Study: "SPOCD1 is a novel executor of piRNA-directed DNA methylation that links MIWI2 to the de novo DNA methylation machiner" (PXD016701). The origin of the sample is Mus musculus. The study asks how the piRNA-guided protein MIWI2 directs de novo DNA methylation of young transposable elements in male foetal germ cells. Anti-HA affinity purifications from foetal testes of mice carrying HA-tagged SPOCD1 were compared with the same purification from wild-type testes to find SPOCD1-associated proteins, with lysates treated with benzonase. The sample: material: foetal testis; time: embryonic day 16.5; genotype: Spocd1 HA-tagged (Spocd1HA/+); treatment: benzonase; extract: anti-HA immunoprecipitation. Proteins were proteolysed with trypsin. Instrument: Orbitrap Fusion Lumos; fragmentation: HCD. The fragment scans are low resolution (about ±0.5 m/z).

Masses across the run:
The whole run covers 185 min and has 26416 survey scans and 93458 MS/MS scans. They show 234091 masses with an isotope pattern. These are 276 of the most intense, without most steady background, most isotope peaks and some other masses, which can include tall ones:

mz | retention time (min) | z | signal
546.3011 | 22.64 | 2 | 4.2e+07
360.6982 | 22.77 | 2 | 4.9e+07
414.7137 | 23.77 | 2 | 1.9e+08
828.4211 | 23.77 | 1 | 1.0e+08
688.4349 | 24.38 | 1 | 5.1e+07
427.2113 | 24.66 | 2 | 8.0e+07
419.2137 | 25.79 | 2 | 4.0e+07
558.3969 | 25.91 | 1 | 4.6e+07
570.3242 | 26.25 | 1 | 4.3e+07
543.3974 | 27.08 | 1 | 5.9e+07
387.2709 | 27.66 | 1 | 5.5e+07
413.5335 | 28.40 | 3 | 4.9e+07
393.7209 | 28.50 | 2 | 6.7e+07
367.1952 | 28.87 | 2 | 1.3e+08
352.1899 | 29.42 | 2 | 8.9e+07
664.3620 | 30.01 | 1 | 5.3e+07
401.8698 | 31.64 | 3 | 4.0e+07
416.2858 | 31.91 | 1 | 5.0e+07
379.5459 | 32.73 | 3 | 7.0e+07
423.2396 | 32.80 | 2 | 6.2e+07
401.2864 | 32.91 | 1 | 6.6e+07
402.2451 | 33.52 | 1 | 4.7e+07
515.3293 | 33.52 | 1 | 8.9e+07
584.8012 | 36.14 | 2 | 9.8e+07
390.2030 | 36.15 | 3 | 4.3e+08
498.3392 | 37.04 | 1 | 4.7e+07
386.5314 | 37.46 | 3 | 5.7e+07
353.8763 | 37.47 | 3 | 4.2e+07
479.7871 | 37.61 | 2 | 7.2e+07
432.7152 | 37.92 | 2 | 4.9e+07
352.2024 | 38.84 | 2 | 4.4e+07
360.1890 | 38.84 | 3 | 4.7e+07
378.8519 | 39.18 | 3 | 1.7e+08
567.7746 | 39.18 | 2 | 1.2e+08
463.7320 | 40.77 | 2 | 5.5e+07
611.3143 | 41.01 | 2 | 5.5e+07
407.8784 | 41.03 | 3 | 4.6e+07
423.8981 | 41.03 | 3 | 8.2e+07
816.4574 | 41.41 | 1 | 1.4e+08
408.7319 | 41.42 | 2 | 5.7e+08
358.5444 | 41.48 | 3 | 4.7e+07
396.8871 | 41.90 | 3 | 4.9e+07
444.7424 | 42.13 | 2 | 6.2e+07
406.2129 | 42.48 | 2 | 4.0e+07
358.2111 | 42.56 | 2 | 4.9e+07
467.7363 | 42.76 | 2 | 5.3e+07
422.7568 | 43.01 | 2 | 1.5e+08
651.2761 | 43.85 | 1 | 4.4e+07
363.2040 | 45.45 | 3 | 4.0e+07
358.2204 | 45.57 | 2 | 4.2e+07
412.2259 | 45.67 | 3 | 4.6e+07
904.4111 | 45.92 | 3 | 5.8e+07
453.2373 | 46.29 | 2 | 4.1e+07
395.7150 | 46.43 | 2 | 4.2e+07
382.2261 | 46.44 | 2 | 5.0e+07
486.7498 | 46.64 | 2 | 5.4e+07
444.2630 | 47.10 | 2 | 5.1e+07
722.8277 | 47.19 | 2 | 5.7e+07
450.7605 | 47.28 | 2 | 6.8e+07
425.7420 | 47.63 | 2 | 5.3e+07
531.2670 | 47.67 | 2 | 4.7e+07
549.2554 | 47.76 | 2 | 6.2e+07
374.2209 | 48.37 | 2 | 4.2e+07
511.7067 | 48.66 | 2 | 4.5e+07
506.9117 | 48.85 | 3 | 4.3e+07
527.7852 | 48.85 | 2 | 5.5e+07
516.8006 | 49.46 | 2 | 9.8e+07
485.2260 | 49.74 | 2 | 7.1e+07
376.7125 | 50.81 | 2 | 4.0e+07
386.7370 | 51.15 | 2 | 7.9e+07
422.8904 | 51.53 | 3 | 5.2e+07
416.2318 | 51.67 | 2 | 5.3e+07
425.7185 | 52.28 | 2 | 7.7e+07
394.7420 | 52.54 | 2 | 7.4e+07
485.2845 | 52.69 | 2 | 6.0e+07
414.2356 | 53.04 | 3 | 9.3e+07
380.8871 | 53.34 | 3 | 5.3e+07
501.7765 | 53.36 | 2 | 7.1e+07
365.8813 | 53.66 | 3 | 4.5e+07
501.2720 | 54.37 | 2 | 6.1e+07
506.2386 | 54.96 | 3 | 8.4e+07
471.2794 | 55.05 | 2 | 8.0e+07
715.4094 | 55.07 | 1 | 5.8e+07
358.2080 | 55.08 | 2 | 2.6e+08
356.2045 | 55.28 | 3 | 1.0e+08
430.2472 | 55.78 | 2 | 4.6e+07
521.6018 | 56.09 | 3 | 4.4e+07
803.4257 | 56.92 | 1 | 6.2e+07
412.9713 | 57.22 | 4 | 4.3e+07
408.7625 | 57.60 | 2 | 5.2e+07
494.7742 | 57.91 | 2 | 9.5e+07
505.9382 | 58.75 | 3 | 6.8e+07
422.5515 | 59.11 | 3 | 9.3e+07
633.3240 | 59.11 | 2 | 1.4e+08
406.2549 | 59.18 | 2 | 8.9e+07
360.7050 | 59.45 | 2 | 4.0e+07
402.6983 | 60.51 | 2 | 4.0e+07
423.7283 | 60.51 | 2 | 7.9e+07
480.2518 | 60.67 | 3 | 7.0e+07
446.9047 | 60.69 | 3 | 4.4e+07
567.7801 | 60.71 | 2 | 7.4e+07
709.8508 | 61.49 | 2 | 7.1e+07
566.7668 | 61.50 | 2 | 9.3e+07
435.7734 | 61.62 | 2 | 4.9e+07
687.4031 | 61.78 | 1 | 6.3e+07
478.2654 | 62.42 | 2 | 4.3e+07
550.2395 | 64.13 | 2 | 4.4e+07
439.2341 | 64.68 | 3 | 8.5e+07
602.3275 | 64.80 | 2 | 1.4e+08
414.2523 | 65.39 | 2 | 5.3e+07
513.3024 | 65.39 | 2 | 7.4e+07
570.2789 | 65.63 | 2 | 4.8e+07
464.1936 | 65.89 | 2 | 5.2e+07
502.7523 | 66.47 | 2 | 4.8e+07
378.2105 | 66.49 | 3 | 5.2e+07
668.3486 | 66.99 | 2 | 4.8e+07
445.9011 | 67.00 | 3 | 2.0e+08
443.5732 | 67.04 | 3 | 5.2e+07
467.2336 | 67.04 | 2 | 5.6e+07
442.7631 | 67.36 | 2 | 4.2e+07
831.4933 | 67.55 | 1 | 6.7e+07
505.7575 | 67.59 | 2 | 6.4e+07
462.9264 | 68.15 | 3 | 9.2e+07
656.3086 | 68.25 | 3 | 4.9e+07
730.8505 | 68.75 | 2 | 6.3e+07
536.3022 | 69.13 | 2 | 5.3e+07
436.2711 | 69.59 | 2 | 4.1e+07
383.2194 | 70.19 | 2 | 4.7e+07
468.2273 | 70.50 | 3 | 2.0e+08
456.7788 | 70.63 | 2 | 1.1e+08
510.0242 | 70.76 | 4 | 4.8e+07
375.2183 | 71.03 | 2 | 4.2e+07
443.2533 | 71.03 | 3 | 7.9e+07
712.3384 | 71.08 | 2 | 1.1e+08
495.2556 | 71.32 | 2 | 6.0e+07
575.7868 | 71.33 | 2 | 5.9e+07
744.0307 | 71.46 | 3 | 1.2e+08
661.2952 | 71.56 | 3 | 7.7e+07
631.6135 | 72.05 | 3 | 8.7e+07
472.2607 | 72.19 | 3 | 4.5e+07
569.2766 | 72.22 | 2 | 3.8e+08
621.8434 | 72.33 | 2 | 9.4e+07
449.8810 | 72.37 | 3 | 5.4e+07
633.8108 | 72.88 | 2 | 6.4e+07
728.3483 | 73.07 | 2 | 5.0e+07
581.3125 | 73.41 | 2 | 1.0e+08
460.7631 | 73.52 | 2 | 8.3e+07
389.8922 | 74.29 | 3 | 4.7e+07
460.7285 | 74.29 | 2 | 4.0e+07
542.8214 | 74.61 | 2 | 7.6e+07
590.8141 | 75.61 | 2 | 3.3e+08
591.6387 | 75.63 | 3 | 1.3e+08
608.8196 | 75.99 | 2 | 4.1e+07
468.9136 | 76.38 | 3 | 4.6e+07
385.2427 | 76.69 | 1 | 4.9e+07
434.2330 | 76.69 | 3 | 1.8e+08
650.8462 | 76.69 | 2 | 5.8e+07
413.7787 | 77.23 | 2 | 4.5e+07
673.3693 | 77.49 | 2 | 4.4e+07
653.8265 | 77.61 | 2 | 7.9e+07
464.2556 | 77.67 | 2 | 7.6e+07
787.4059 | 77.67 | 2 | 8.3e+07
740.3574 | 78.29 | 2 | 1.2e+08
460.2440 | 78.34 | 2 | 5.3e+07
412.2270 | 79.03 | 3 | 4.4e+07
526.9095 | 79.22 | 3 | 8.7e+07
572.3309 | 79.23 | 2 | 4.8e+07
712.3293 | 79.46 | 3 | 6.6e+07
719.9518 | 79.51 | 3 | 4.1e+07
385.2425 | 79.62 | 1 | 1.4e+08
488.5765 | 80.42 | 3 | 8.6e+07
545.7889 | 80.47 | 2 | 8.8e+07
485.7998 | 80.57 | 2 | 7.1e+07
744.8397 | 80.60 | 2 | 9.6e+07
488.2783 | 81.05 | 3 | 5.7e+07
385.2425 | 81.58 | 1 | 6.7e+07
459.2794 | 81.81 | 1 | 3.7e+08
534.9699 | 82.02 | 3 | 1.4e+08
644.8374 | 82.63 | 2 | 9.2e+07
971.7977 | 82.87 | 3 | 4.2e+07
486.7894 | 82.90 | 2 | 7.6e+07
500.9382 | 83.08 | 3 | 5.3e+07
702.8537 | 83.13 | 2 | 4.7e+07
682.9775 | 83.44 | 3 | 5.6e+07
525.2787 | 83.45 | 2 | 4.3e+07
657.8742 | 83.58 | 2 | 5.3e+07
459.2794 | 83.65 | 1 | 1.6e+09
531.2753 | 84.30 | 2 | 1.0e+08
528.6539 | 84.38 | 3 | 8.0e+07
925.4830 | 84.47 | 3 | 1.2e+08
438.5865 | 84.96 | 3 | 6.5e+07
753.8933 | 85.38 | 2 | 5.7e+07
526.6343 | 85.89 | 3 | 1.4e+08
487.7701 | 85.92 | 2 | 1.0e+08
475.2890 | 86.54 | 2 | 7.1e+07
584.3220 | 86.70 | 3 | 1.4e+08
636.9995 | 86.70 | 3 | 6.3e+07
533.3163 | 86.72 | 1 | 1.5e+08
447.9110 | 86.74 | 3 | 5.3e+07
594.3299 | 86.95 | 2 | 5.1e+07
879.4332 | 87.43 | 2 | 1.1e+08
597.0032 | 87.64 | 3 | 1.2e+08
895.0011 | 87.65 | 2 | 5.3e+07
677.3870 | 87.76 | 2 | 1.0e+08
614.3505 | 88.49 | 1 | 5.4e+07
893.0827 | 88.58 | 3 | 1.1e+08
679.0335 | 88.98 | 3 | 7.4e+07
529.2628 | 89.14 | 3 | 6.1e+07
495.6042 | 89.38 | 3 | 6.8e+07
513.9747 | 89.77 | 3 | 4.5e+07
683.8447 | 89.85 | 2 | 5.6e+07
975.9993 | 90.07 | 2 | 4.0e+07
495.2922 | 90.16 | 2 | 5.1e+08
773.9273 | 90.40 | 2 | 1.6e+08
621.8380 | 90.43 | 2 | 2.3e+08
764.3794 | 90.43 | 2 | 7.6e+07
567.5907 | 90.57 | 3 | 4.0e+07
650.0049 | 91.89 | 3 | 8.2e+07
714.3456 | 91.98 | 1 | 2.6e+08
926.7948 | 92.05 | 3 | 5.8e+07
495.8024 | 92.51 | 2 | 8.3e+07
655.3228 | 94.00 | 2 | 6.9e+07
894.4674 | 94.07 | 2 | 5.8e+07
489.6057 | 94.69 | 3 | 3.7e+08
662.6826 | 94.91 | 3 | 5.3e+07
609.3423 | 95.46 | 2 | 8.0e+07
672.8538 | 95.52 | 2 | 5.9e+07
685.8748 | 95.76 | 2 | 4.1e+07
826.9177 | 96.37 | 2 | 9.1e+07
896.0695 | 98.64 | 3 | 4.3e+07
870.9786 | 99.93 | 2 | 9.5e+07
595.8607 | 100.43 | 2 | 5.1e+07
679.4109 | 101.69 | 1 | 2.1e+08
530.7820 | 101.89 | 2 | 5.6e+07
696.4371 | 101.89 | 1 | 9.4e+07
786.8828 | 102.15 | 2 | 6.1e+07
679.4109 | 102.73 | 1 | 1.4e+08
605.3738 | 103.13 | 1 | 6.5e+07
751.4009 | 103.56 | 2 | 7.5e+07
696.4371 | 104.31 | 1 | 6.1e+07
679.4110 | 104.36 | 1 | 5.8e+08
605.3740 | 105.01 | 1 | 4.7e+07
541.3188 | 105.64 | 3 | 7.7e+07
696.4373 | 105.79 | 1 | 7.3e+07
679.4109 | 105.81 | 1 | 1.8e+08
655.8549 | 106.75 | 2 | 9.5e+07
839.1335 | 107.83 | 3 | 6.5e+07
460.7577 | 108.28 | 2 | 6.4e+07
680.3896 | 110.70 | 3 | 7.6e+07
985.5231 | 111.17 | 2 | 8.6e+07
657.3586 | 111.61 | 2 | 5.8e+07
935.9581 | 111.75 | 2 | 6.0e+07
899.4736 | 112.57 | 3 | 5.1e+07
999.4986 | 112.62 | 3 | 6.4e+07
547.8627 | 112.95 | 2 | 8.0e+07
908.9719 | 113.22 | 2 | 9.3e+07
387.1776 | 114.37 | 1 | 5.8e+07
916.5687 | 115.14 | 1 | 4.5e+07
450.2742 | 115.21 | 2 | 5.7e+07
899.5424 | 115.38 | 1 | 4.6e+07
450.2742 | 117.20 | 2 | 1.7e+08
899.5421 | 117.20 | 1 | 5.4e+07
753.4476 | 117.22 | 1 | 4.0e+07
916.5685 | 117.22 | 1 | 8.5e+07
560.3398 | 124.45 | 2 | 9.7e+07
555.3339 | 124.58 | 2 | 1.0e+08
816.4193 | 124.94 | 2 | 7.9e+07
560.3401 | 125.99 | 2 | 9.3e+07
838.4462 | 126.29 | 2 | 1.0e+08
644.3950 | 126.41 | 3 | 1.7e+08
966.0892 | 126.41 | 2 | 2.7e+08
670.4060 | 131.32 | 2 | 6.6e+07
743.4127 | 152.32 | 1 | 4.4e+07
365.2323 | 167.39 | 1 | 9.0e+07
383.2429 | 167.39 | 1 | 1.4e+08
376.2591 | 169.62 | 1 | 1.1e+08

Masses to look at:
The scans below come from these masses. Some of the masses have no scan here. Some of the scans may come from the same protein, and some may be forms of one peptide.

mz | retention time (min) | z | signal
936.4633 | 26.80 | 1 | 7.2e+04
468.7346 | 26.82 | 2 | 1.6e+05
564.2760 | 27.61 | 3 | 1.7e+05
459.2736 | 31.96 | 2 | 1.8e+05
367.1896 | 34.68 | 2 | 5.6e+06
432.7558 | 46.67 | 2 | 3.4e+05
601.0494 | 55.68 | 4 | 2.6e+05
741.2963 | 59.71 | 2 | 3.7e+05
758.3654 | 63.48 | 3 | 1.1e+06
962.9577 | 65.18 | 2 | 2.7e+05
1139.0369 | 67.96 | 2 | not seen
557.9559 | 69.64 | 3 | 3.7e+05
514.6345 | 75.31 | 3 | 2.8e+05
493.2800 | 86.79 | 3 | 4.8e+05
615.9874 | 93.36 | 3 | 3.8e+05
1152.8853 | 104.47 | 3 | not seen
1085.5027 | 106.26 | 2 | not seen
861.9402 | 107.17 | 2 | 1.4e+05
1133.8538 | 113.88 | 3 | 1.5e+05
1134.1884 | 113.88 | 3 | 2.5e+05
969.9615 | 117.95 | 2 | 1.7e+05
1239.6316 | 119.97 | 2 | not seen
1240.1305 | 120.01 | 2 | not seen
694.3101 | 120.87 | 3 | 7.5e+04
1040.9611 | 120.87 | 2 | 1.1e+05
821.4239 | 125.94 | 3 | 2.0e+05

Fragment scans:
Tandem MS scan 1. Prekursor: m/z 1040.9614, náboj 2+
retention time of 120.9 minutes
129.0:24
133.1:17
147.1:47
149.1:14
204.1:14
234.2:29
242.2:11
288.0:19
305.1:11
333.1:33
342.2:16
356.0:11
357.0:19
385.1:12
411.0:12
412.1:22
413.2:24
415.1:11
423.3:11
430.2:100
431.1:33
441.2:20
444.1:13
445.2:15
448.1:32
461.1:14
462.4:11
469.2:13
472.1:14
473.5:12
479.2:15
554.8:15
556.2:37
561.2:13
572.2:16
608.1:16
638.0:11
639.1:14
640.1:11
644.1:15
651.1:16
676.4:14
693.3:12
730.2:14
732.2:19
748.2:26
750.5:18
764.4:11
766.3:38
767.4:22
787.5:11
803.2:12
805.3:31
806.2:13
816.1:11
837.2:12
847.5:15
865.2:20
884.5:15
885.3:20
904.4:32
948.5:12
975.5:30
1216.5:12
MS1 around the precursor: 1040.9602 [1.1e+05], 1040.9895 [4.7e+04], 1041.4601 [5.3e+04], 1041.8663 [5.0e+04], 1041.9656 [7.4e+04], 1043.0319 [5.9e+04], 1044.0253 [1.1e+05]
Matches:
1. DGDC[Carbamidomethyl]C[Carbamidomethyl]SAVIQAVEDLDVSK [firm]
From: Small subunit processome component 20 homolog (Utp20, Q5XG71)
Peak annotations: 430.2 y_4-H2O or b_4-H2O, 147.1 y_1, 766.3 b_7, 333.1 y_3, 904.4 y_8, 448.1 b_4 or y_4, 805.3 y_7, 975.5 y_9, 234.2 y_2, 748.2 b_7-H2O, 129.0 y_1-H2O, 767.4 b_7 isotope, 865.2 b_8, 288.0 b_3, 608.1 b_5, 676.4 y_6, 561.2 y_5, 806.2 y_7 isotope, 837.2 a_8, 1216.5 y_11

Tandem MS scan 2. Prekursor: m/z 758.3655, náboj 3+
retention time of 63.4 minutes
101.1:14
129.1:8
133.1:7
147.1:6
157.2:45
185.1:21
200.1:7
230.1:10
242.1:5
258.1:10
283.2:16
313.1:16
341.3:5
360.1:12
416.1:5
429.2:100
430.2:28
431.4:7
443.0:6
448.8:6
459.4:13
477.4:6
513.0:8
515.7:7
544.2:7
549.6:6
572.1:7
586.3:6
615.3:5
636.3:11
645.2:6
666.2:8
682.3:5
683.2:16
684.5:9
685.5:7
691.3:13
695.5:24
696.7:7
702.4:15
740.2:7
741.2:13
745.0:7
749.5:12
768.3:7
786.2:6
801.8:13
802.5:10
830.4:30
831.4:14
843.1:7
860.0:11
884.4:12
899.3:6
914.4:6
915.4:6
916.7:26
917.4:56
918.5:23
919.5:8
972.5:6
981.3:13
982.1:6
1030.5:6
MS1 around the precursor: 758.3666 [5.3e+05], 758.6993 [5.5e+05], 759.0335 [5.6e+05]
Matches:
1. ALQENDNVC[Carbamidomethyl]AQLSAGGTDPGKK [firm]
From: CCR4-NOT transcription complex subunit 10 (Cnot10, Q8BH15)
Peak annotations: 429.2 y_4, 917.4 y_10, 157.2 a_2, 830.4 y_9, 430.2 y_4 isotope, 916.7 y_18^2+, 695.5 y_14^2+, 918.5 y_10 isotope, 185.1 b_2, 313.1 b_3, 702.4 y_7, 831.4 y_9 isotope, 981.3 y_19^2+, 459.4 y_10^2+, 801.8 y_16^2+, 884.4 b_8, 258.1 y_2-NH3, 515.7 y_11^2+, 768.3 b_7-NH3, 745.0 y_15^2+, 544.2 y_5, 147.1 y_1, 645.2 y_6, 899.3 y_10-H2O, 1030.5 y_11, 615.3 y_13^2+

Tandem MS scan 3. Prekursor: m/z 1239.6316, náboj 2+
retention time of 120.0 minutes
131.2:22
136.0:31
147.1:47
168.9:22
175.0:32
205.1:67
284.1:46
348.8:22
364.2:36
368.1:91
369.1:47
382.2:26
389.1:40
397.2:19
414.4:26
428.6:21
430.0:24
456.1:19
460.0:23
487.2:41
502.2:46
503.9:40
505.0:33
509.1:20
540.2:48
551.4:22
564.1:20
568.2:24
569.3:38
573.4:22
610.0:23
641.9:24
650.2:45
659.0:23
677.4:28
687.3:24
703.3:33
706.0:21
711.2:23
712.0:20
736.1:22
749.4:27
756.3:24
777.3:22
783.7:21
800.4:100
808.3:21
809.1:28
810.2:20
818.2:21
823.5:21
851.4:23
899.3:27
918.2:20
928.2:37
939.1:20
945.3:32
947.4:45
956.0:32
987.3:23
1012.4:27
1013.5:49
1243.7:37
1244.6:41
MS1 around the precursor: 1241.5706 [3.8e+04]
Matches:
1. GM[Oxidation]YLSPEGLTAVSGSPDLANLTLR [good]
From: REST corepressor 2 (Rcor2, Q8C796)
Peak annotations: 800.4 y_7, 368.1 b_3, 205.1 b_2, 540.2 a_5, 502.2 y_4, 389.1 y_3, 1243.7 y_12, 956.0 y_19^2+, 175.0 y_1, 136.0 imm. Y, 1012.4 y_9, 568.2 b_5, 687.3 y_6, 851.4 b_8, 777.3 b_7-NH3

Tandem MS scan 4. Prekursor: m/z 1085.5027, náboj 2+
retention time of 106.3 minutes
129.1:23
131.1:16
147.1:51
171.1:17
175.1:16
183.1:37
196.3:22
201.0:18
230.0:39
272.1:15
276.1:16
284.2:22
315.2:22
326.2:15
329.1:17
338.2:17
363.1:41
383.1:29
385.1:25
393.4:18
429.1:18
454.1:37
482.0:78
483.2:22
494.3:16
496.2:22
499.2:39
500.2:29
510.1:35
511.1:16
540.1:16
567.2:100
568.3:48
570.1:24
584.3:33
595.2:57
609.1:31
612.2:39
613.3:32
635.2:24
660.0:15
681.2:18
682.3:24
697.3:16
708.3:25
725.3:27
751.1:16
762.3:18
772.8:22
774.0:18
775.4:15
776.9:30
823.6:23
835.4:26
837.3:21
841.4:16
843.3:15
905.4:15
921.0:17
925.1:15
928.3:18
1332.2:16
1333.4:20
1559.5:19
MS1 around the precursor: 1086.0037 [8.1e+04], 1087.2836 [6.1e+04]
Matches:
1. LGVDNILLDSDSSC[Carbamidomethyl]NGFSEK [firm]
From: DmX-like protein 1 (Dmxl1, Q6PNC0)
Peak annotations: 567.2 y_5, 595.2 b_6-NH3, 147.1 y_1, 568.3 y_5 isotope, 363.1 y_3, 499.2 b_5, 612.2 b_6, 510.1 y_4, 584.3 a_6, 609.1 y_11^2+, 725.3 b_7, 708.3 b_7-NH3, 385.1 b_4, 129.1 y_1-H2O, 681.2 y_6, 928.3 y_8, 171.1 b_2, 276.1 y_2, 841.4 y_7, 697.3 a_7

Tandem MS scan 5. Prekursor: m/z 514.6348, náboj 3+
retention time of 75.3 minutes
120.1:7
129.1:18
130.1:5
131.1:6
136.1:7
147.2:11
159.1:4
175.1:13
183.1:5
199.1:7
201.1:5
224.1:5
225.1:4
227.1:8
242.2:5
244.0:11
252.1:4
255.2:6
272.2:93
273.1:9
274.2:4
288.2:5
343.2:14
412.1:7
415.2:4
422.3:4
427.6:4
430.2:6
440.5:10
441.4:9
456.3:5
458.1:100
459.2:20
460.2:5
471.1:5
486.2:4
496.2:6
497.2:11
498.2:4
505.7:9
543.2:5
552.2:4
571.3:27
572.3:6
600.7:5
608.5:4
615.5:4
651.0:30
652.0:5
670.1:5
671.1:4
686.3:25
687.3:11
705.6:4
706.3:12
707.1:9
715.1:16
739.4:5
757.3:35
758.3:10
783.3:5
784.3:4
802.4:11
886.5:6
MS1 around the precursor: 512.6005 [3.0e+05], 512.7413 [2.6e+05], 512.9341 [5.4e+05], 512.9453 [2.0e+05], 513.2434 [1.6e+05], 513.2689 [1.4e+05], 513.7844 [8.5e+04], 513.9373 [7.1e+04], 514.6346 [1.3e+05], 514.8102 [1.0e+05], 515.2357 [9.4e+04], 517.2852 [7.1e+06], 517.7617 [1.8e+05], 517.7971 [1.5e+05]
Matches:
1. IQATEIAKEQGLLK [good]
From: DnaJ homolog subfamily C member 25 (Dnajc25, A2ALW5)
Peak annotations: 272.2 b_5^2+, 651.0 y_12^2+, 129.1 y_1-H2O, 715.1 y_13^2+, 147.2 y_1, 886.5 y_8, 430.2 y_4, 543.2 b_5, 224.1 b_2-H2O, 615.5 y_11^2+

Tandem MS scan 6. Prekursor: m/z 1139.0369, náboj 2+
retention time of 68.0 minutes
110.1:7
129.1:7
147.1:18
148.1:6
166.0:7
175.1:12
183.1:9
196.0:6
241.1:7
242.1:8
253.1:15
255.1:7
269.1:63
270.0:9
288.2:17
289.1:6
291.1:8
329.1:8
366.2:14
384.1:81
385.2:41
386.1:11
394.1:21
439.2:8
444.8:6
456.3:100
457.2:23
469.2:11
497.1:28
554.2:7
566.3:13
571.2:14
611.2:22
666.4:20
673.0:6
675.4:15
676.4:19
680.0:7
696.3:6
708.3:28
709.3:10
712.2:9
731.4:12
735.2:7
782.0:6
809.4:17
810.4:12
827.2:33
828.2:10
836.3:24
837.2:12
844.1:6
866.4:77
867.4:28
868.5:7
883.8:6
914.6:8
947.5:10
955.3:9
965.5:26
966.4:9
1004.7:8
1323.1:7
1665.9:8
Matches:
1. MHDLNTDQENLVGTHDAPIR via the M+1 peak [good]
From: Mitotic checkpoint protein BUB3 (Bub3, Q9WVA3)
Peak annotations: 456.3 y_4, 384.1 b_3, 866.4 y_8, 269.1 b_2, 827.2 b_7, 497.1 b_4, 867.4 y_8 isotope, 708.3 y_6, 965.5 y_9, 457.2 y_4 isotope, 611.2 b_5, 809.4 y_7, 288.2 y_2, 571.2 y_5, 366.2 b_3-H2O, 175.1 y_1, 469.2 a_4, 709.3 y_6 isotope, 828.2 b_7 isotope, 712.2 b_6, 955.3 b_8, 966.4 y_9 isotope, 1004.7 y_18^2+, 439.2 y_4-NH3, 1665.9 y_15, 241.1 a_2, 554.2 y_5-NH3, 110.1 imm. H

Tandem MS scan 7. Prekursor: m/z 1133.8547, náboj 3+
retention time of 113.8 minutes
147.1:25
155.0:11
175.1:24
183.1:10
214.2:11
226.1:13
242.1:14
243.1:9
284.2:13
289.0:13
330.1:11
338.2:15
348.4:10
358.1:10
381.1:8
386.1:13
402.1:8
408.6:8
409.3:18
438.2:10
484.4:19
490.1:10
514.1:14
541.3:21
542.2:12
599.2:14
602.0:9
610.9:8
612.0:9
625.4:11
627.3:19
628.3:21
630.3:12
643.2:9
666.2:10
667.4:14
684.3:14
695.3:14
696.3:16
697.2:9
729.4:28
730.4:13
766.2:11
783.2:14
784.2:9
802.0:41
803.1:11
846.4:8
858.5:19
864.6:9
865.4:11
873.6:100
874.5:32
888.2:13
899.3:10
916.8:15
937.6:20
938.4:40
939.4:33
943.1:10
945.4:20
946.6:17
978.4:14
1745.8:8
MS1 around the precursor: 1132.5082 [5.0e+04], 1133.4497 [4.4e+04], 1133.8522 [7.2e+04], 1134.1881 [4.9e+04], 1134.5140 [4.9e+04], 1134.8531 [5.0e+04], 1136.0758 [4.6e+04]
Matches:
1. QILAEEVC[Carbamidomethyl]NYMESSPGAC[Carbamidomethyl]QISSSETSGPLVR [good]
From: Zinc finger BED domain-containing protein 6 (Zbed6, D2EAC2)
Peak annotations: 873.6 y_17^2+, 729.4 y_7, 175.1 y_1, 541.3 y_5, 628.3 y_6, 945.4 y_9, 858.5 y_8, 484.4 y_4, 409.3 b_4-NH3, 338.2 b_3-NH3, 916.8 y_18^2+, 684.3 b_6, 242.1 b_2, 730.4 y_7 isotope, 864.6 y_17-H2O^2+, 1745.8 y_17, 610.9 b_10^2+

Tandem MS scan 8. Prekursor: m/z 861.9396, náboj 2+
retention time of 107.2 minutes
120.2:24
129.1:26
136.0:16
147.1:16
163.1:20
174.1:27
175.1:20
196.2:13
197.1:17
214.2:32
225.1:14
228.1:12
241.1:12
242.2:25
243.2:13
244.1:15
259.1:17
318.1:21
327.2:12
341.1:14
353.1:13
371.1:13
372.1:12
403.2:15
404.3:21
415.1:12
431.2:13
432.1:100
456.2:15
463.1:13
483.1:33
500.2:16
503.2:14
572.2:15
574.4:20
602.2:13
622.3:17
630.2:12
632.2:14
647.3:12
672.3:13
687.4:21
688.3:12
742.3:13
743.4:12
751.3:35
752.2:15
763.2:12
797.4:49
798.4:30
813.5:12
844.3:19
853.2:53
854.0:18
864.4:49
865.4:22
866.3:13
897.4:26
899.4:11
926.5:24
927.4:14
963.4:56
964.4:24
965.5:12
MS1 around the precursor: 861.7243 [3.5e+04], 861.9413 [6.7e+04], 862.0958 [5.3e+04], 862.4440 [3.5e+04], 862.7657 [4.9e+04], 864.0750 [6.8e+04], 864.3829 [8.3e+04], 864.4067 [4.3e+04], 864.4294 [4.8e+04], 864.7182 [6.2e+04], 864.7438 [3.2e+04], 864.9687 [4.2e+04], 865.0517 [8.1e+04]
Matches:
1. QLEEFIVIEC[Carbamidomethyl]STVR [firm]
From: 60S ribosomal export protein NMD3 (Nmd3, Q99L48)
Peak annotations: 963.4 y_8, 853.2 prec-H2O^2+, 864.4 y_7, 751.3 y_6, 214.2 a_2, 242.2 b_2, 964.4 y_8 isotope, 120.2 imm. F, 865.4 y_7 isotope, 175.1 y_1, 622.3 y_5, 500.2 b_4, 752.2 y_6 isotope, 225.1 b_2-NH3, 742.3 b_6-H2O, 371.1 b_3, 353.1 b_3-H2O, 647.3 b_5, 630.2 b_5-NH3

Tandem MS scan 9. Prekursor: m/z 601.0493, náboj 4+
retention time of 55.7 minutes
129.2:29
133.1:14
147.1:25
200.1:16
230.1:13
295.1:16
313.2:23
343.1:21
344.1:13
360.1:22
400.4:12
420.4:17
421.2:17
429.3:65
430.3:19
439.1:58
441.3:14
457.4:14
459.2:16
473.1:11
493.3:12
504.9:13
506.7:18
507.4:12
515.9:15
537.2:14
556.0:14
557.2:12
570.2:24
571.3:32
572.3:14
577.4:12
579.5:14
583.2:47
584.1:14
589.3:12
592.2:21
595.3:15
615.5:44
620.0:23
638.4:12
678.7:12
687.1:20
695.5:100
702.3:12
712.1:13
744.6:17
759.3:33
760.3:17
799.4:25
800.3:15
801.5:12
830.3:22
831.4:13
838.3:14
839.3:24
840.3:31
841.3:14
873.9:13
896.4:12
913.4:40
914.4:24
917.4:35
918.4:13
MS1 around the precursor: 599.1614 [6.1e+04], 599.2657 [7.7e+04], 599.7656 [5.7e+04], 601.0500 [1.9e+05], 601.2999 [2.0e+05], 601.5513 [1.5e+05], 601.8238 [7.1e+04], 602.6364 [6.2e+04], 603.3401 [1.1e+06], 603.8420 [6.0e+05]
Relative to scan 2, this peptide measures about 128.09 Da heavier. The peaks in common include scan 2's y_4, y_7, y_9, y_10, y_10^2+, y_11^2+, y_13^2+ and y_14^2+. Moved by the same mass: scan 2's b_2 to 313.2 (b_3 here), b_3 to 441.3 (b_4 here).
Matches:
1. KALQENDNVC[Carbamidomethyl]AQLSAGGTDPGKK [firm]
From: CCR4-NOT transcription complex subunit 10 (Cnot10, Q8BH15)
Peak annotations: 695.5 y_14^2+, 429.3 y_4, 615.5 y_13^2+, 913.4 b_8, 917.4 y_10, 759.3 y_8, 799.4 b_7, 147.1 y_1, 570.2 b_5, 914.4 b_8 isotope, 313.2 b_3, 830.3 y_9, 430.3 y_4 isotope, 506.7 b_9^2+ or y_11-H2O^2+, 760.3 y_8 isotope, 459.2 y_10^2+, 200.1 b_2, 800.3 b_7 isotope, 515.9 y_11^2+, 457.4 b_8^2+, 441.3 b_4, 831.4 y_9 isotope, 918.4 y_10 isotope, 896.4 b_8-NH3, 702.3 y_7, 400.4 b_7^2+

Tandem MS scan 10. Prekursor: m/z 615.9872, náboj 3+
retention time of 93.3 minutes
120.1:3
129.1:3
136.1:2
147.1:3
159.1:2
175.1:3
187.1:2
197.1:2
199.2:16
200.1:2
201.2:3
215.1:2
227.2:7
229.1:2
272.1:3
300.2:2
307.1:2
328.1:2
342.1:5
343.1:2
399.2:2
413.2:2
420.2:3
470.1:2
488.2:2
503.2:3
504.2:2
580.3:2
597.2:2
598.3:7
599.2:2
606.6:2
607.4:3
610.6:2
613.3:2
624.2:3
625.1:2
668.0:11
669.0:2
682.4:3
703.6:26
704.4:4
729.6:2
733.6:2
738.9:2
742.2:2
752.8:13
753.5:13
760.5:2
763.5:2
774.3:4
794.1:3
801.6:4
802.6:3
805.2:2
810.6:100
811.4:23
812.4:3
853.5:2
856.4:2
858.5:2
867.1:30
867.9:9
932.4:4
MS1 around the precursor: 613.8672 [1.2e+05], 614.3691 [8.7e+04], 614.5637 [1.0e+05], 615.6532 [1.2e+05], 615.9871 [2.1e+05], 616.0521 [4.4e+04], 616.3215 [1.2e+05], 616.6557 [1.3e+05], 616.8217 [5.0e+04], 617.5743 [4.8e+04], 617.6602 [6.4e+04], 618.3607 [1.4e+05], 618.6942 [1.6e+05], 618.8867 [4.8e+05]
Matches:
1. ILDVASLEALNEC[Carbamidomethyl]SRR [firm]
From: Stalled ribosome sensor GCN1 (Gcn1, E9PVA8)
Peak annotations: 810.6 y_14^2+, 867.1 y_15^2+, 703.6 y_12^2+, 199.2 a_2, 752.8 y_13^2+, 668.0 y_11^2+, 227.2 b_2, 342.1 b_3, 503.2 y_8^2+, 175.1 y_1

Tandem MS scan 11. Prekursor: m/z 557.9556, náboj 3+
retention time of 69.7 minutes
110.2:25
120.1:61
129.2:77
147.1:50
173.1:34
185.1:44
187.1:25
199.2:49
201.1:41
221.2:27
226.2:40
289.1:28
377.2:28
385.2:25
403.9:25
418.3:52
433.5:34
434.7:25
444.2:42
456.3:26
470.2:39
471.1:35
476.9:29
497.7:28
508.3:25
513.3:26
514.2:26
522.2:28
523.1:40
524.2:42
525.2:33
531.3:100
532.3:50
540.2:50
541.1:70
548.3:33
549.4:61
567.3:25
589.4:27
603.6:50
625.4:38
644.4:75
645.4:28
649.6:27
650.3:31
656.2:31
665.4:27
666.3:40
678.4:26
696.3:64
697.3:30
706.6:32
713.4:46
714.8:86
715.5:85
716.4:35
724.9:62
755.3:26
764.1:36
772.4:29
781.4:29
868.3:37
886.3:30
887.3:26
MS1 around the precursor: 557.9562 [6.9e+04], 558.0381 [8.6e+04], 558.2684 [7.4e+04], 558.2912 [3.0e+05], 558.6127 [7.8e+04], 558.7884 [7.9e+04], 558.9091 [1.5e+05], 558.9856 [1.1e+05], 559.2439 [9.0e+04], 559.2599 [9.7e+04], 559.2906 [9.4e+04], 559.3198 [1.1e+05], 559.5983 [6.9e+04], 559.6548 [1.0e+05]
Matches:
1. DGSNPKAESAALIEAAK [firm]
From: CCR4-NOT transcription complex subunit 10 (Cnot10, Q8BH15)
Peak annotations: 531.3 y_5, 715.5 y_7, 129.2 y_1-H2O, 644.4 y_6, 418.3 y_4, 147.1 y_1, 444.2 b_9^2+, 716.4 y_7 isotope, 173.1 b_2, 650.3 y_13^2+, 886.3 b_9, 781.4 b_8-H2O, 645.4 y_6 isotope, 289.1 y_3

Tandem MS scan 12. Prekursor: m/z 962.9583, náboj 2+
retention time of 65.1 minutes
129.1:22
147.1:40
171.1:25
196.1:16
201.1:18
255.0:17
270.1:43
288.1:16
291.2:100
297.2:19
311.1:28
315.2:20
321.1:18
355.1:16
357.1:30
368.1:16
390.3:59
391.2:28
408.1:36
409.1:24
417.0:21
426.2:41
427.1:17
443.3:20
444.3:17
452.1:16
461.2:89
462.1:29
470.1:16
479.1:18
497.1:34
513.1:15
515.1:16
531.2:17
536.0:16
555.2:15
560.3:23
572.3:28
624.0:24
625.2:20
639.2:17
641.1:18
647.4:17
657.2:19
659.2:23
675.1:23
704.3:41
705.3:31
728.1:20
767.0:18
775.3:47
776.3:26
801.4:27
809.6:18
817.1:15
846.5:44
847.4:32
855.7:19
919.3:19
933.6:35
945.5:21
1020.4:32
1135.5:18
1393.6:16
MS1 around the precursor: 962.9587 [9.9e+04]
Matches:
1. EGTSSAGSLDSSAAGSVAVGSK [firm]
From: Zinc finger BED domain-containing protein 6 (Zbed6, D2EAC2)
Peak annotations: 291.2 y_3, 461.2 y_5, 390.3 y_4, 775.3 y_9, 846.5 y_10, 270.1 b_3-H2O, 704.3 y_8, 147.1 y_1, 933.6 y_11, 1020.4 y_12, 357.1 b_4-H2O, 572.3 b_7-H2O, 776.3 y_9 isotope, 659.2 b_8-H2O, 560.3 y_6, 129.1 y_1-H2O, 443.3 y_5-H2O, 1135.5 y_13, 647.4 y_7, 515.1 b_6-H2O, 288.1 b_3

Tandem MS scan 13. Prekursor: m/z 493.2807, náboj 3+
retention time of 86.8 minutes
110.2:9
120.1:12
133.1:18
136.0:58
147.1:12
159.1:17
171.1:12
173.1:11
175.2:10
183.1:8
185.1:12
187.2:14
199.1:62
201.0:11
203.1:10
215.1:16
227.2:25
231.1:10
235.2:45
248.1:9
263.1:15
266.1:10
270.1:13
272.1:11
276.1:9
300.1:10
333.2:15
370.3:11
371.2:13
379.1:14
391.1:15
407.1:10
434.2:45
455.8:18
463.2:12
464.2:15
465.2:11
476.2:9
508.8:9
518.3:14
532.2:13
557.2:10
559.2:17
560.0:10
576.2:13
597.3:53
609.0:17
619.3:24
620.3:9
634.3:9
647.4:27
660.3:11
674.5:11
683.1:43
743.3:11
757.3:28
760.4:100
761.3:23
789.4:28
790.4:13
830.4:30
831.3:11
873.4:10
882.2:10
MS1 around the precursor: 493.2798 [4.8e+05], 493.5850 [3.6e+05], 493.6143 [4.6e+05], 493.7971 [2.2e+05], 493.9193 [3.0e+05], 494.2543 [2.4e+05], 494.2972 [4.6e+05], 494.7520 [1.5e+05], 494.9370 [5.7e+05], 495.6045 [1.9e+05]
Matches: no reliable match

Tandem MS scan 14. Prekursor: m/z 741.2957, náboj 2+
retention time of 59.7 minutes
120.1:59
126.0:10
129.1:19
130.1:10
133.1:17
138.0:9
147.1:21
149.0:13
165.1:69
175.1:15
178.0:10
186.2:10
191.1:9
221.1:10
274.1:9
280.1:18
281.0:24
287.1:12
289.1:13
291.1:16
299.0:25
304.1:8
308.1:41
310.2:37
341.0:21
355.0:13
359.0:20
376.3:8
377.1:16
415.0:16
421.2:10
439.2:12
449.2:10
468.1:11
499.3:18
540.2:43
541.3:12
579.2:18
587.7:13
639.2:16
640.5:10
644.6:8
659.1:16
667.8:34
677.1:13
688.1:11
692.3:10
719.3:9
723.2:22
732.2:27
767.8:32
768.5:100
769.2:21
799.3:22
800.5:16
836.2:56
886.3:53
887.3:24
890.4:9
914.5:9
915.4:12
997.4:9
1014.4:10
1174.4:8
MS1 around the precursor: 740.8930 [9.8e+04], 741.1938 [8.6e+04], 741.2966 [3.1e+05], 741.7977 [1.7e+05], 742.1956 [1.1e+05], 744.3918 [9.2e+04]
Matches:
1. FC[Carbamidomethyl]C[Carbamidomethyl]QSC[Carbamidomethyl]VTEYK [firm]
From: Zinc finger MYM-type protein 2 (Zmym2, Q9CU65)
Peak annotations: 886.3 y_7, 540.2 y_4, 308.1 b_2, 310.2 y_2, 667.8 y_10^2+, 732.2 prec-H2O^2+, 887.3 y_7 isotope, 799.3 y_6, 147.1 y_1, 129.1 y_1-H2O, 280.1 a_2, 639.2 y_5, 587.7 y_9^2+, 439.2 y_3, 541.3 y_4 isotope, 468.1 b_3, 1014.4 y_8, 421.2 y_3-H2O, 997.4 y_8-NH3, 1174.4 y_9

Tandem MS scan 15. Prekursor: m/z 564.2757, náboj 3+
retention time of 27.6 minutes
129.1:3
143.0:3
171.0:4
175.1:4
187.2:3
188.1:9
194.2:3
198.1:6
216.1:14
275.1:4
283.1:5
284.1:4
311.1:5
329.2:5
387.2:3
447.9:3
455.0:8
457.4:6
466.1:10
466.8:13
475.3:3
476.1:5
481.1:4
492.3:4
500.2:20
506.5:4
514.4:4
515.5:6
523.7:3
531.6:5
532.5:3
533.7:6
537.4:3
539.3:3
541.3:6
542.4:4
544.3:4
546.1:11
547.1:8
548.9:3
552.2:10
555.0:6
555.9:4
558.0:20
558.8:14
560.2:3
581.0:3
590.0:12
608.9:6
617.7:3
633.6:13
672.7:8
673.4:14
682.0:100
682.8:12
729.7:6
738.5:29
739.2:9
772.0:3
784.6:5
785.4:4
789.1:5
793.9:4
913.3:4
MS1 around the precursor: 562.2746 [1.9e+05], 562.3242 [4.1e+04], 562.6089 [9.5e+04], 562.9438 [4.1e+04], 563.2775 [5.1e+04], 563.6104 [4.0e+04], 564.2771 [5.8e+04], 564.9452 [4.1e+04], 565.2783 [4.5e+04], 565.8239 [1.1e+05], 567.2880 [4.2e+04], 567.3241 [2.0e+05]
Matches:
1. NTLPSHKEQDHEQK [firm]
From: Polymerase (RNA) I polypeptide D (Polr1d, Q9D1M1)
Peak annotations: 682.0 y_11^2+, 738.5 y_12^2+, 216.1 b_2, 633.6 y_10^2+, 590.0 y_9^2+, 188.1 a_2, 672.7 y_11-H2O^2+, 198.1 b_2-H2O, 541.3 y_4, 457.4 y_7^2+, 311.1 b_3-H2O, 329.2 b_3, 789.1 y_13^2+, 913.3 y_7, 275.1 y_2

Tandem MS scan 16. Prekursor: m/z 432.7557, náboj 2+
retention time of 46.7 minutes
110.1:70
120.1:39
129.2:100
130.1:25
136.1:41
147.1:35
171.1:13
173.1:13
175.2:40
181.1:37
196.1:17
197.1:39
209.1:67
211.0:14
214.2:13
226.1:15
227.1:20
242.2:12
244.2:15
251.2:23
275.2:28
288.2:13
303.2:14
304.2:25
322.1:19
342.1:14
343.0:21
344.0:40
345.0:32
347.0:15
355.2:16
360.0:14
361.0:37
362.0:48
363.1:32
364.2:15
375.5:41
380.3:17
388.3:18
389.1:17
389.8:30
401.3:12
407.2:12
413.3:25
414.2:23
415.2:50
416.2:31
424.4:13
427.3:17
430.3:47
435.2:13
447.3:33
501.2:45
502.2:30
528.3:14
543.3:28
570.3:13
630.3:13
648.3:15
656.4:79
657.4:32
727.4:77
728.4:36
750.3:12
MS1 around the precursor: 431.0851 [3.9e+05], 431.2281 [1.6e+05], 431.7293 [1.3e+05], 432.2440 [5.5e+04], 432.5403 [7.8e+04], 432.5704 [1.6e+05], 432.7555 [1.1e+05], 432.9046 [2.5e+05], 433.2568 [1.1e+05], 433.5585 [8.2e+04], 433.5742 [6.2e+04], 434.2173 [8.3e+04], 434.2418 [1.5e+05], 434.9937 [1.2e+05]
Matches:
1. HALIPGTR [firm]
From: Zinc finger BED domain-containing protein 6 (Zbed6, D2EAC2)
Peak annotations: 656.4 y_6, 727.4 y_7, 209.1 b_2, 430.3 y_4, 175.2 y_1, 181.1 a_2, 728.4 y_7 isotope, 657.4 y_6 isotope, 543.3 y_5, 304.2 b_3-H2O, 413.3 y_4-NH3, 322.1 b_3, 435.2 b_4

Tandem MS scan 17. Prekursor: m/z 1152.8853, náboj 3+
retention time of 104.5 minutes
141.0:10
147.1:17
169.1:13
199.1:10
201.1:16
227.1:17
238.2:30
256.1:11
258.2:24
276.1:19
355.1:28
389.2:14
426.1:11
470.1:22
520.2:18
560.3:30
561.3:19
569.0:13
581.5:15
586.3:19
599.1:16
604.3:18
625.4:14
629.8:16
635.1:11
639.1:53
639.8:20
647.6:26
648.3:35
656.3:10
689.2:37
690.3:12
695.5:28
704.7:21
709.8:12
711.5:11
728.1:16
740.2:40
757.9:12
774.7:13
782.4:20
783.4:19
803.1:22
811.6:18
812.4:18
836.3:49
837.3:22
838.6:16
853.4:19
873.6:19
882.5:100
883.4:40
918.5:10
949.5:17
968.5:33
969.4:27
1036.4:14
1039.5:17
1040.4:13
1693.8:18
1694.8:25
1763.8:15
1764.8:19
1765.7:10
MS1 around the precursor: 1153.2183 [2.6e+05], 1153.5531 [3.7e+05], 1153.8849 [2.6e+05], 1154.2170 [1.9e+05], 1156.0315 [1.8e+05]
Matches:
1. DLGSGRPVADAPASLASGAPEQDEESLFEGNIEK [firm]
From: Zinc finger BED domain-containing protein 6 (Zbed6, D2EAC2)
Peak annotations: 882.5 y_15^2+, 836.3 y_7, 740.2 b_16^2+, 689.2 y_6, 648.3 b_14^2+ or y_11^2+, 968.5 b_10, 560.3 y_5, 355.1 b_4-H2O, 258.2 a_3 or y_2-H2O, 837.3 y_7 isotope, 782.4 b_8, 853.4 b_9, 586.3 b_6, 276.1 y_2, 1764.8 y_15 isotope, 520.2 b_11^2+, 604.3 b_13^2+, 1693.8 b_19, 147.1 y_1, 1039.5 b_11, 949.5 y_8, 838.6 b_19-H2O^2+, 201.1 a_2, 1763.8 y_15, 1036.4 y_9, 389.2 y_3, 1040.4 b_11 isotope, 569.0 b_12^2+, 690.3 y_6 isotope

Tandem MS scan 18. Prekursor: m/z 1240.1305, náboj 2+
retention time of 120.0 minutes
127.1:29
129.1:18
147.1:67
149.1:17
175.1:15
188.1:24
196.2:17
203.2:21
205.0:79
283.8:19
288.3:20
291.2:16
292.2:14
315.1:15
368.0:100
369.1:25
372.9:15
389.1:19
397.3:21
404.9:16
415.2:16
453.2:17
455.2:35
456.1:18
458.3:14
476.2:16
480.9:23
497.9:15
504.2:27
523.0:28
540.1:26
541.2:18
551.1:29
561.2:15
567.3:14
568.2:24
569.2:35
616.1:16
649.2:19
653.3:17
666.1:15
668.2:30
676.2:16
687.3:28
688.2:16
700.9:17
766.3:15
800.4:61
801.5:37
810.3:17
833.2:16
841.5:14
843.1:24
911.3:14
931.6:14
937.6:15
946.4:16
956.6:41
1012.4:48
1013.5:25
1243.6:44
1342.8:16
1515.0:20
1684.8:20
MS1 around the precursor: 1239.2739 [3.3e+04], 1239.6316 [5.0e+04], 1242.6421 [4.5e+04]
Matches:
1. GM[Oxidation]YLSPEGLTAVSGSPDLANLTLR via the M+1 peak [firm]
From: REST corepressor 2 (Rcor2, Q8C796)
Peak annotations: 368.0 b_3, 205.0 b_2, 800.4 y_7, 1012.4 y_9, 1243.6 y_12, 801.5 y_7 isotope, 551.1 b_5-NH3, 687.3 y_6, 540.1 a_5, 1013.5 y_9 isotope, 369.1 b_3 isotope, 568.2 b_5, 843.1 y_17^2+, 288.3 y_2, 1684.8 y_17, 389.1 y_3, 453.2 a_4, 946.4 b_9-H2O, 688.2 y_6 isotope, 175.1 y_1, 766.3 a_7

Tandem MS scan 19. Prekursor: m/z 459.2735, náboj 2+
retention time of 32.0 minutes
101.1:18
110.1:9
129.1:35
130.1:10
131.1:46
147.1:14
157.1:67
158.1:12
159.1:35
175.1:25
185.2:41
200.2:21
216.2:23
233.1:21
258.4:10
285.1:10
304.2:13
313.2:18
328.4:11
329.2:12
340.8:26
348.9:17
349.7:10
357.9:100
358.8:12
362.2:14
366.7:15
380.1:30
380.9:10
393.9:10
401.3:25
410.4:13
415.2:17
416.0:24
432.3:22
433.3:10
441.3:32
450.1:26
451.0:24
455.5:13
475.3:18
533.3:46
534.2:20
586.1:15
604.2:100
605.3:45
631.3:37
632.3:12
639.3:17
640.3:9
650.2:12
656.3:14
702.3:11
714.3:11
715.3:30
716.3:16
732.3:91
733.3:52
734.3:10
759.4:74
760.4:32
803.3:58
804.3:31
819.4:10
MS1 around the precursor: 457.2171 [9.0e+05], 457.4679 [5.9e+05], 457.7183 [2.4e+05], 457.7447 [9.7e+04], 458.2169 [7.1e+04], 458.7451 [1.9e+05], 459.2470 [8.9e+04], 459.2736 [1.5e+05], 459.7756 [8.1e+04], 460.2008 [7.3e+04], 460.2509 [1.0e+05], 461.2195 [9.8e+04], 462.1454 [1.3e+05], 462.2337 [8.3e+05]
Matches:
1. SAGAGVISKK [firm]
From: 60S ribosomal export protein NMD3 (Nmd3, Q99L48)
Peak annotations: 759.4 y_8, 131.1 a_2, 631.3 y_6, 159.1 b_2, 129.1 y_1-H2O, 760.4 y_8 isotope, 380.1 y_8^2+, 450.1 prec-H2O^2+, 416.0 y_9^2+, 216.2 b_3, 475.3 y_4, 147.1 y_1, 362.2 y_3, 632.3 y_6 isotope, 702.3 y_7

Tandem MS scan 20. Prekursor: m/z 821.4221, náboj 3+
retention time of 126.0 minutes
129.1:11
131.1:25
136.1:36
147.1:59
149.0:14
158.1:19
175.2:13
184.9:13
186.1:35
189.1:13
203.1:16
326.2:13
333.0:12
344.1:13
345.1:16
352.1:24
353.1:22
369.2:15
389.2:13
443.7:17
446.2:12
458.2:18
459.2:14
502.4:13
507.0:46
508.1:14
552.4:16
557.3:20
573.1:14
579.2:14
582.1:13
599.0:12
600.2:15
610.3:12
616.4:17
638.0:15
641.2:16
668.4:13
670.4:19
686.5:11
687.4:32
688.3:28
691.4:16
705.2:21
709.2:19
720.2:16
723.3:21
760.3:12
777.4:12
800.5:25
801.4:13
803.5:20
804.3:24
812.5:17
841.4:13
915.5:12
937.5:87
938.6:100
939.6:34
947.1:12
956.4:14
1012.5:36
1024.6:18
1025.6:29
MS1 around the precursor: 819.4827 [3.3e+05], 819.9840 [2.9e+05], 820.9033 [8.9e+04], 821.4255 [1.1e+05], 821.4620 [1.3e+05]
Against scan 3, this peptide measures about 16.00 Da lighter. Recurring here: scan 3's y_1, y_3, y_4, y_6, y_7 and y_9. Moved by the same mass: that scan's b_2 to 189.1, b_3 to 352.1, b_5 to 552.4.
Matches:
1. GMYLSPEGLTAVSGSPDLANLTLR [firm]
From: REST corepressor 2 (Rcor2, Q8C796)
Peak annotations: 507.0 y_9^2+, 1012.5 y_9, 136.1 imm. Y, 687.4 y_6, 800.5 y_7, 352.1 b_3, 670.4 y_6-NH3, 616.4 y_5, 552.4 b_5, 175.2 y_1, 189.1 b_2, 389.2 y_3, 801.4 y_7 isotope, 502.4 y_4, 610.3 b_12^2+, 915.5 y_8, 760.3 b_7-H2O

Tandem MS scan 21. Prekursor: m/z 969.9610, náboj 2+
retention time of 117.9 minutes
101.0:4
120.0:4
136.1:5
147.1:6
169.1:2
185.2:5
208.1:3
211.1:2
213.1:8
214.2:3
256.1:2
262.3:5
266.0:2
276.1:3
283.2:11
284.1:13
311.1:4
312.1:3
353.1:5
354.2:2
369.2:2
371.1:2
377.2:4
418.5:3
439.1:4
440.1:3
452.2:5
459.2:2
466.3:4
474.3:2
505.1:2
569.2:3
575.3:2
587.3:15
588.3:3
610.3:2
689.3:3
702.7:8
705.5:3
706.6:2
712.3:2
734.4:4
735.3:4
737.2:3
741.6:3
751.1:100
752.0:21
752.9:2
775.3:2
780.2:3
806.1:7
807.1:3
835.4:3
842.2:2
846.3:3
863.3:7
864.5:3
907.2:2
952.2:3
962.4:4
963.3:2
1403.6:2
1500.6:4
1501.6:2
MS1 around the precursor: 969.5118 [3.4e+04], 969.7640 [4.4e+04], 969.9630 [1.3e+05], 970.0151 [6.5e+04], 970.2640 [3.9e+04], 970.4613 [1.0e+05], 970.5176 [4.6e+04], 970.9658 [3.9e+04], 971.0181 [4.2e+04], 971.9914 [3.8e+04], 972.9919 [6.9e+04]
Matches:
1. YFQPPASWVQC[Carbamidomethyl]ALESR [firm]
From: 60S ribosomal export protein NMD3 (Nmd3, Q99L48)
Peak annotations: 751.1 y_13^2+, 283.2 a_2, 702.7 y_12^2+, 863.3 y_7, 262.3 y_2, 1500.6 y_13, 439.1 b_3, 735.3 y_6, 311.1 b_2, 120.0 imm. F, 962.4 y_8, 846.3 y_7-NH3, 864.5 y_7 isotope, 963.3 y_8 isotope, 1501.6 y_13 isotope, 1403.6 y_12, 575.3 y_5

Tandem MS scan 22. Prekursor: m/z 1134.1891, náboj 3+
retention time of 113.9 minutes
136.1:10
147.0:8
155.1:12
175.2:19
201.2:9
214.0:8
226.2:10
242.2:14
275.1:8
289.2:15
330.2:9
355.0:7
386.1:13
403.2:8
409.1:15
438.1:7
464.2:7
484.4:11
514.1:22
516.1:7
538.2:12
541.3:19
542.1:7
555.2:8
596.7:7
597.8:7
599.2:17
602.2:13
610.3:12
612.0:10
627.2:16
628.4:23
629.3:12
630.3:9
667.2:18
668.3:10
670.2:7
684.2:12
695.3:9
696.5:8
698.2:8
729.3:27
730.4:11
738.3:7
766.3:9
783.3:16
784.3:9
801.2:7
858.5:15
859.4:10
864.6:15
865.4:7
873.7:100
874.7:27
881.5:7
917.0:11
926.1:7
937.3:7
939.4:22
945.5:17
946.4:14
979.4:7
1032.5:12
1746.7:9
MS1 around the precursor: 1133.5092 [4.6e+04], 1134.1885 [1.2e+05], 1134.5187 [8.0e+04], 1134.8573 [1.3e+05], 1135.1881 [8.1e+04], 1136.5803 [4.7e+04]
Matches:
1. QILAEEVC[Carbamidomethyl]NYMESSPGAC[Carbamidomethyl]QISSSETSGPLVR via the M+1 peak [firm]
From: Zinc finger BED domain-containing protein 6 (Zbed6, D2EAC2)
Peak annotations: 873.7 y_17^2+, 729.3 y_7, 628.4 y_6, 541.3 y_5, 175.2 y_1, 945.5 y_9, 783.3 b_7, 858.5 y_8, 864.6 y_17-H2O^2+, 242.2 b_2, 684.2 b_6, 610.3 y_6-H2O, 629.3 y_6 isotope, 1032.5 y_10, 730.4 y_7 isotope, 917.0 y_18^2+, 484.4 y_4, 136.1 imm. Y, 859.4 y_8 isotope, 766.3 b_7-NH3, 784.3 b_7 isotope, 555.2 b_5

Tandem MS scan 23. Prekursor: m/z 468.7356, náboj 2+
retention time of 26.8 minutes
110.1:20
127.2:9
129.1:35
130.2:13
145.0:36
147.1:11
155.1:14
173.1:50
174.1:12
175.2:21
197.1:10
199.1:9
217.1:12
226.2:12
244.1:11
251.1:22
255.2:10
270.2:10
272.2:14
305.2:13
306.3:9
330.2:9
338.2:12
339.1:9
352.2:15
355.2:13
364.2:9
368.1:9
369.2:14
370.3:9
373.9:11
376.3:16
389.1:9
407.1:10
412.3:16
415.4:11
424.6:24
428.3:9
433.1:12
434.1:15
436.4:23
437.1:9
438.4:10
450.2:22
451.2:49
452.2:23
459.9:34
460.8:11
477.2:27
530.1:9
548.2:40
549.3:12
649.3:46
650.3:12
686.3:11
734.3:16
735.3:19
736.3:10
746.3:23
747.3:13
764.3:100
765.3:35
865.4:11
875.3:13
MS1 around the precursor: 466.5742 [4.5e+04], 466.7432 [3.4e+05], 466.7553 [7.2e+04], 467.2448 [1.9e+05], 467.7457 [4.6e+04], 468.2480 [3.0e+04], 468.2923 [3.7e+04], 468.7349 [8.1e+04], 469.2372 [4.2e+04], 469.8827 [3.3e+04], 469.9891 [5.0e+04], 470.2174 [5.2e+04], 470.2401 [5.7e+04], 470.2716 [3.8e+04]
Matches:
1. ATDTATAGTK [firm]
From: Zinc finger CCCH domain-containing protein 18 (Zc3h18, Q0P678)
Peak annotations: 764.3 y_8, 173.1 b_2, 649.3 y_7, 548.2 y_6, 145.0 a_2, 765.3 y_8 isotope, 129.1 y_1-H2O, 459.9 prec-H2O^2+, 477.2 y_5, 746.3 y_8-H2O, 376.3 y_4, 155.1 b_2-H2O, 305.2 y_3, 549.3 y_6 isotope, 650.3 y_7 isotope, 865.4 y_9, 147.1 y_1, 389.1 b_4

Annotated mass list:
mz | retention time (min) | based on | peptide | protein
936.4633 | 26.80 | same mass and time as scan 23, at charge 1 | ATDTATAGTK | Zc3h18
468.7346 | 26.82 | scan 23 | ATDTATAGTK | Zc3h18
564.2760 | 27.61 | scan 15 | NTLPSHKEQDHEQK | Polr1d
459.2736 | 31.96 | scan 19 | SAGAGVISKK | Nmd3
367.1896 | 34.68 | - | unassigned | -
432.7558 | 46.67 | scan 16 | HALIPGTR | Zbed6
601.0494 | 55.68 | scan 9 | KALQENDNVC[Carbamidomethyl]AQLSAGGTDPGKK | Cnot10
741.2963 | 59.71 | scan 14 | FC[Carbamidomethyl]C[Carbamidomethyl]QSC[Carbamidomethyl]VTEYK | Zmym2
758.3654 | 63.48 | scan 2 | ALQENDNVC[Carbamidomethyl]AQLSAGGTDPGKK | Cnot10
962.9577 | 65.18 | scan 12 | EGTSSAGSLDSSAAGSVAVGSK | Zbed6
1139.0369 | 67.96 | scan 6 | MHDLNTDQENLVGTHDAPIR via the M+1 peak | Bub3
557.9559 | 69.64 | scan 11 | DGSNPKAESAALIEAAK | Cnot10
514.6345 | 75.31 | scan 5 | IQATEIAKEQGLLK | Dnajc25
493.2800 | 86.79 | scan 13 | unassigned | -
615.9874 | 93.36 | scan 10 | ILDVASLEALNEC[Carbamidomethyl]SRR | Gcn1
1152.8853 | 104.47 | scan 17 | DLGSGRPVADAPASLASGAPEQDEESLFEGNIEK | Zbed6
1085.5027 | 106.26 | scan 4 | LGVDNILLDSDSSC[Carbamidomethyl]NGFSEK | Dmxl1
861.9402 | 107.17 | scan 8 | QLEEFIVIEC[Carbamidomethyl]STVR | Nmd3
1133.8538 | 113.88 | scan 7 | QILAEEVC[Carbamidomethyl]NYMESSPGAC[Carbamidomethyl]QISSSETSGPLVR | Zbed6
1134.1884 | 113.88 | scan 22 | QILAEEVC[Carbamidomethyl]NYMESSPGAC[Carbamidomethyl]QISSSETSGPLVR via the M+1 peak | Zbed6
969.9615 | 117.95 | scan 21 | YFQPPASWVQC[Carbamidomethyl]ALESR | Nmd3
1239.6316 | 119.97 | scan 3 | GM[Oxidation]YLSPEGLTAVSGSPDLANLTLR | Rcor2
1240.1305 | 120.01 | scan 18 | GM[Oxidation]YLSPEGLTAVSGSPDLANLTLR via the M+1 peak | Rcor2
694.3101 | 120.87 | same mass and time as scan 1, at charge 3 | DGDC[Carbamidomethyl]C[Carbamidomethyl]SAVIQAVEDLDVSK | Utp20
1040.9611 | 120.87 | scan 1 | DGDC[Carbamidomethyl]C[Carbamidomethyl]SAVIQAVEDLDVSK | Utp20
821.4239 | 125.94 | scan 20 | GMYLSPEGLTAVSGSPDLANLTLR | Rcor2

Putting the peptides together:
- Scans 2, 9 and 11: 3 peptides of CCR4-NOT transcription complex subunit 10 (Cnot10, Q8BH15). These scans cover residues 199-215 and 318-340 of its 744 residues.
- Scans 7, 12, 16, 17 and 22: 4 peptides of Zinc finger BED domain-containing protein 6 (Zbed6, D2EAC2). These scans cover residues 88-121, 257-264, 796-826 and 837-858 of its 980 residues.
- Scans 8, 19 and 21: 3 peptides of 60S ribosomal export protein NMD3 (Nmd3, Q99L48). These scans cover residues 61-76, 312-325 and 330-339 of its 503 residues.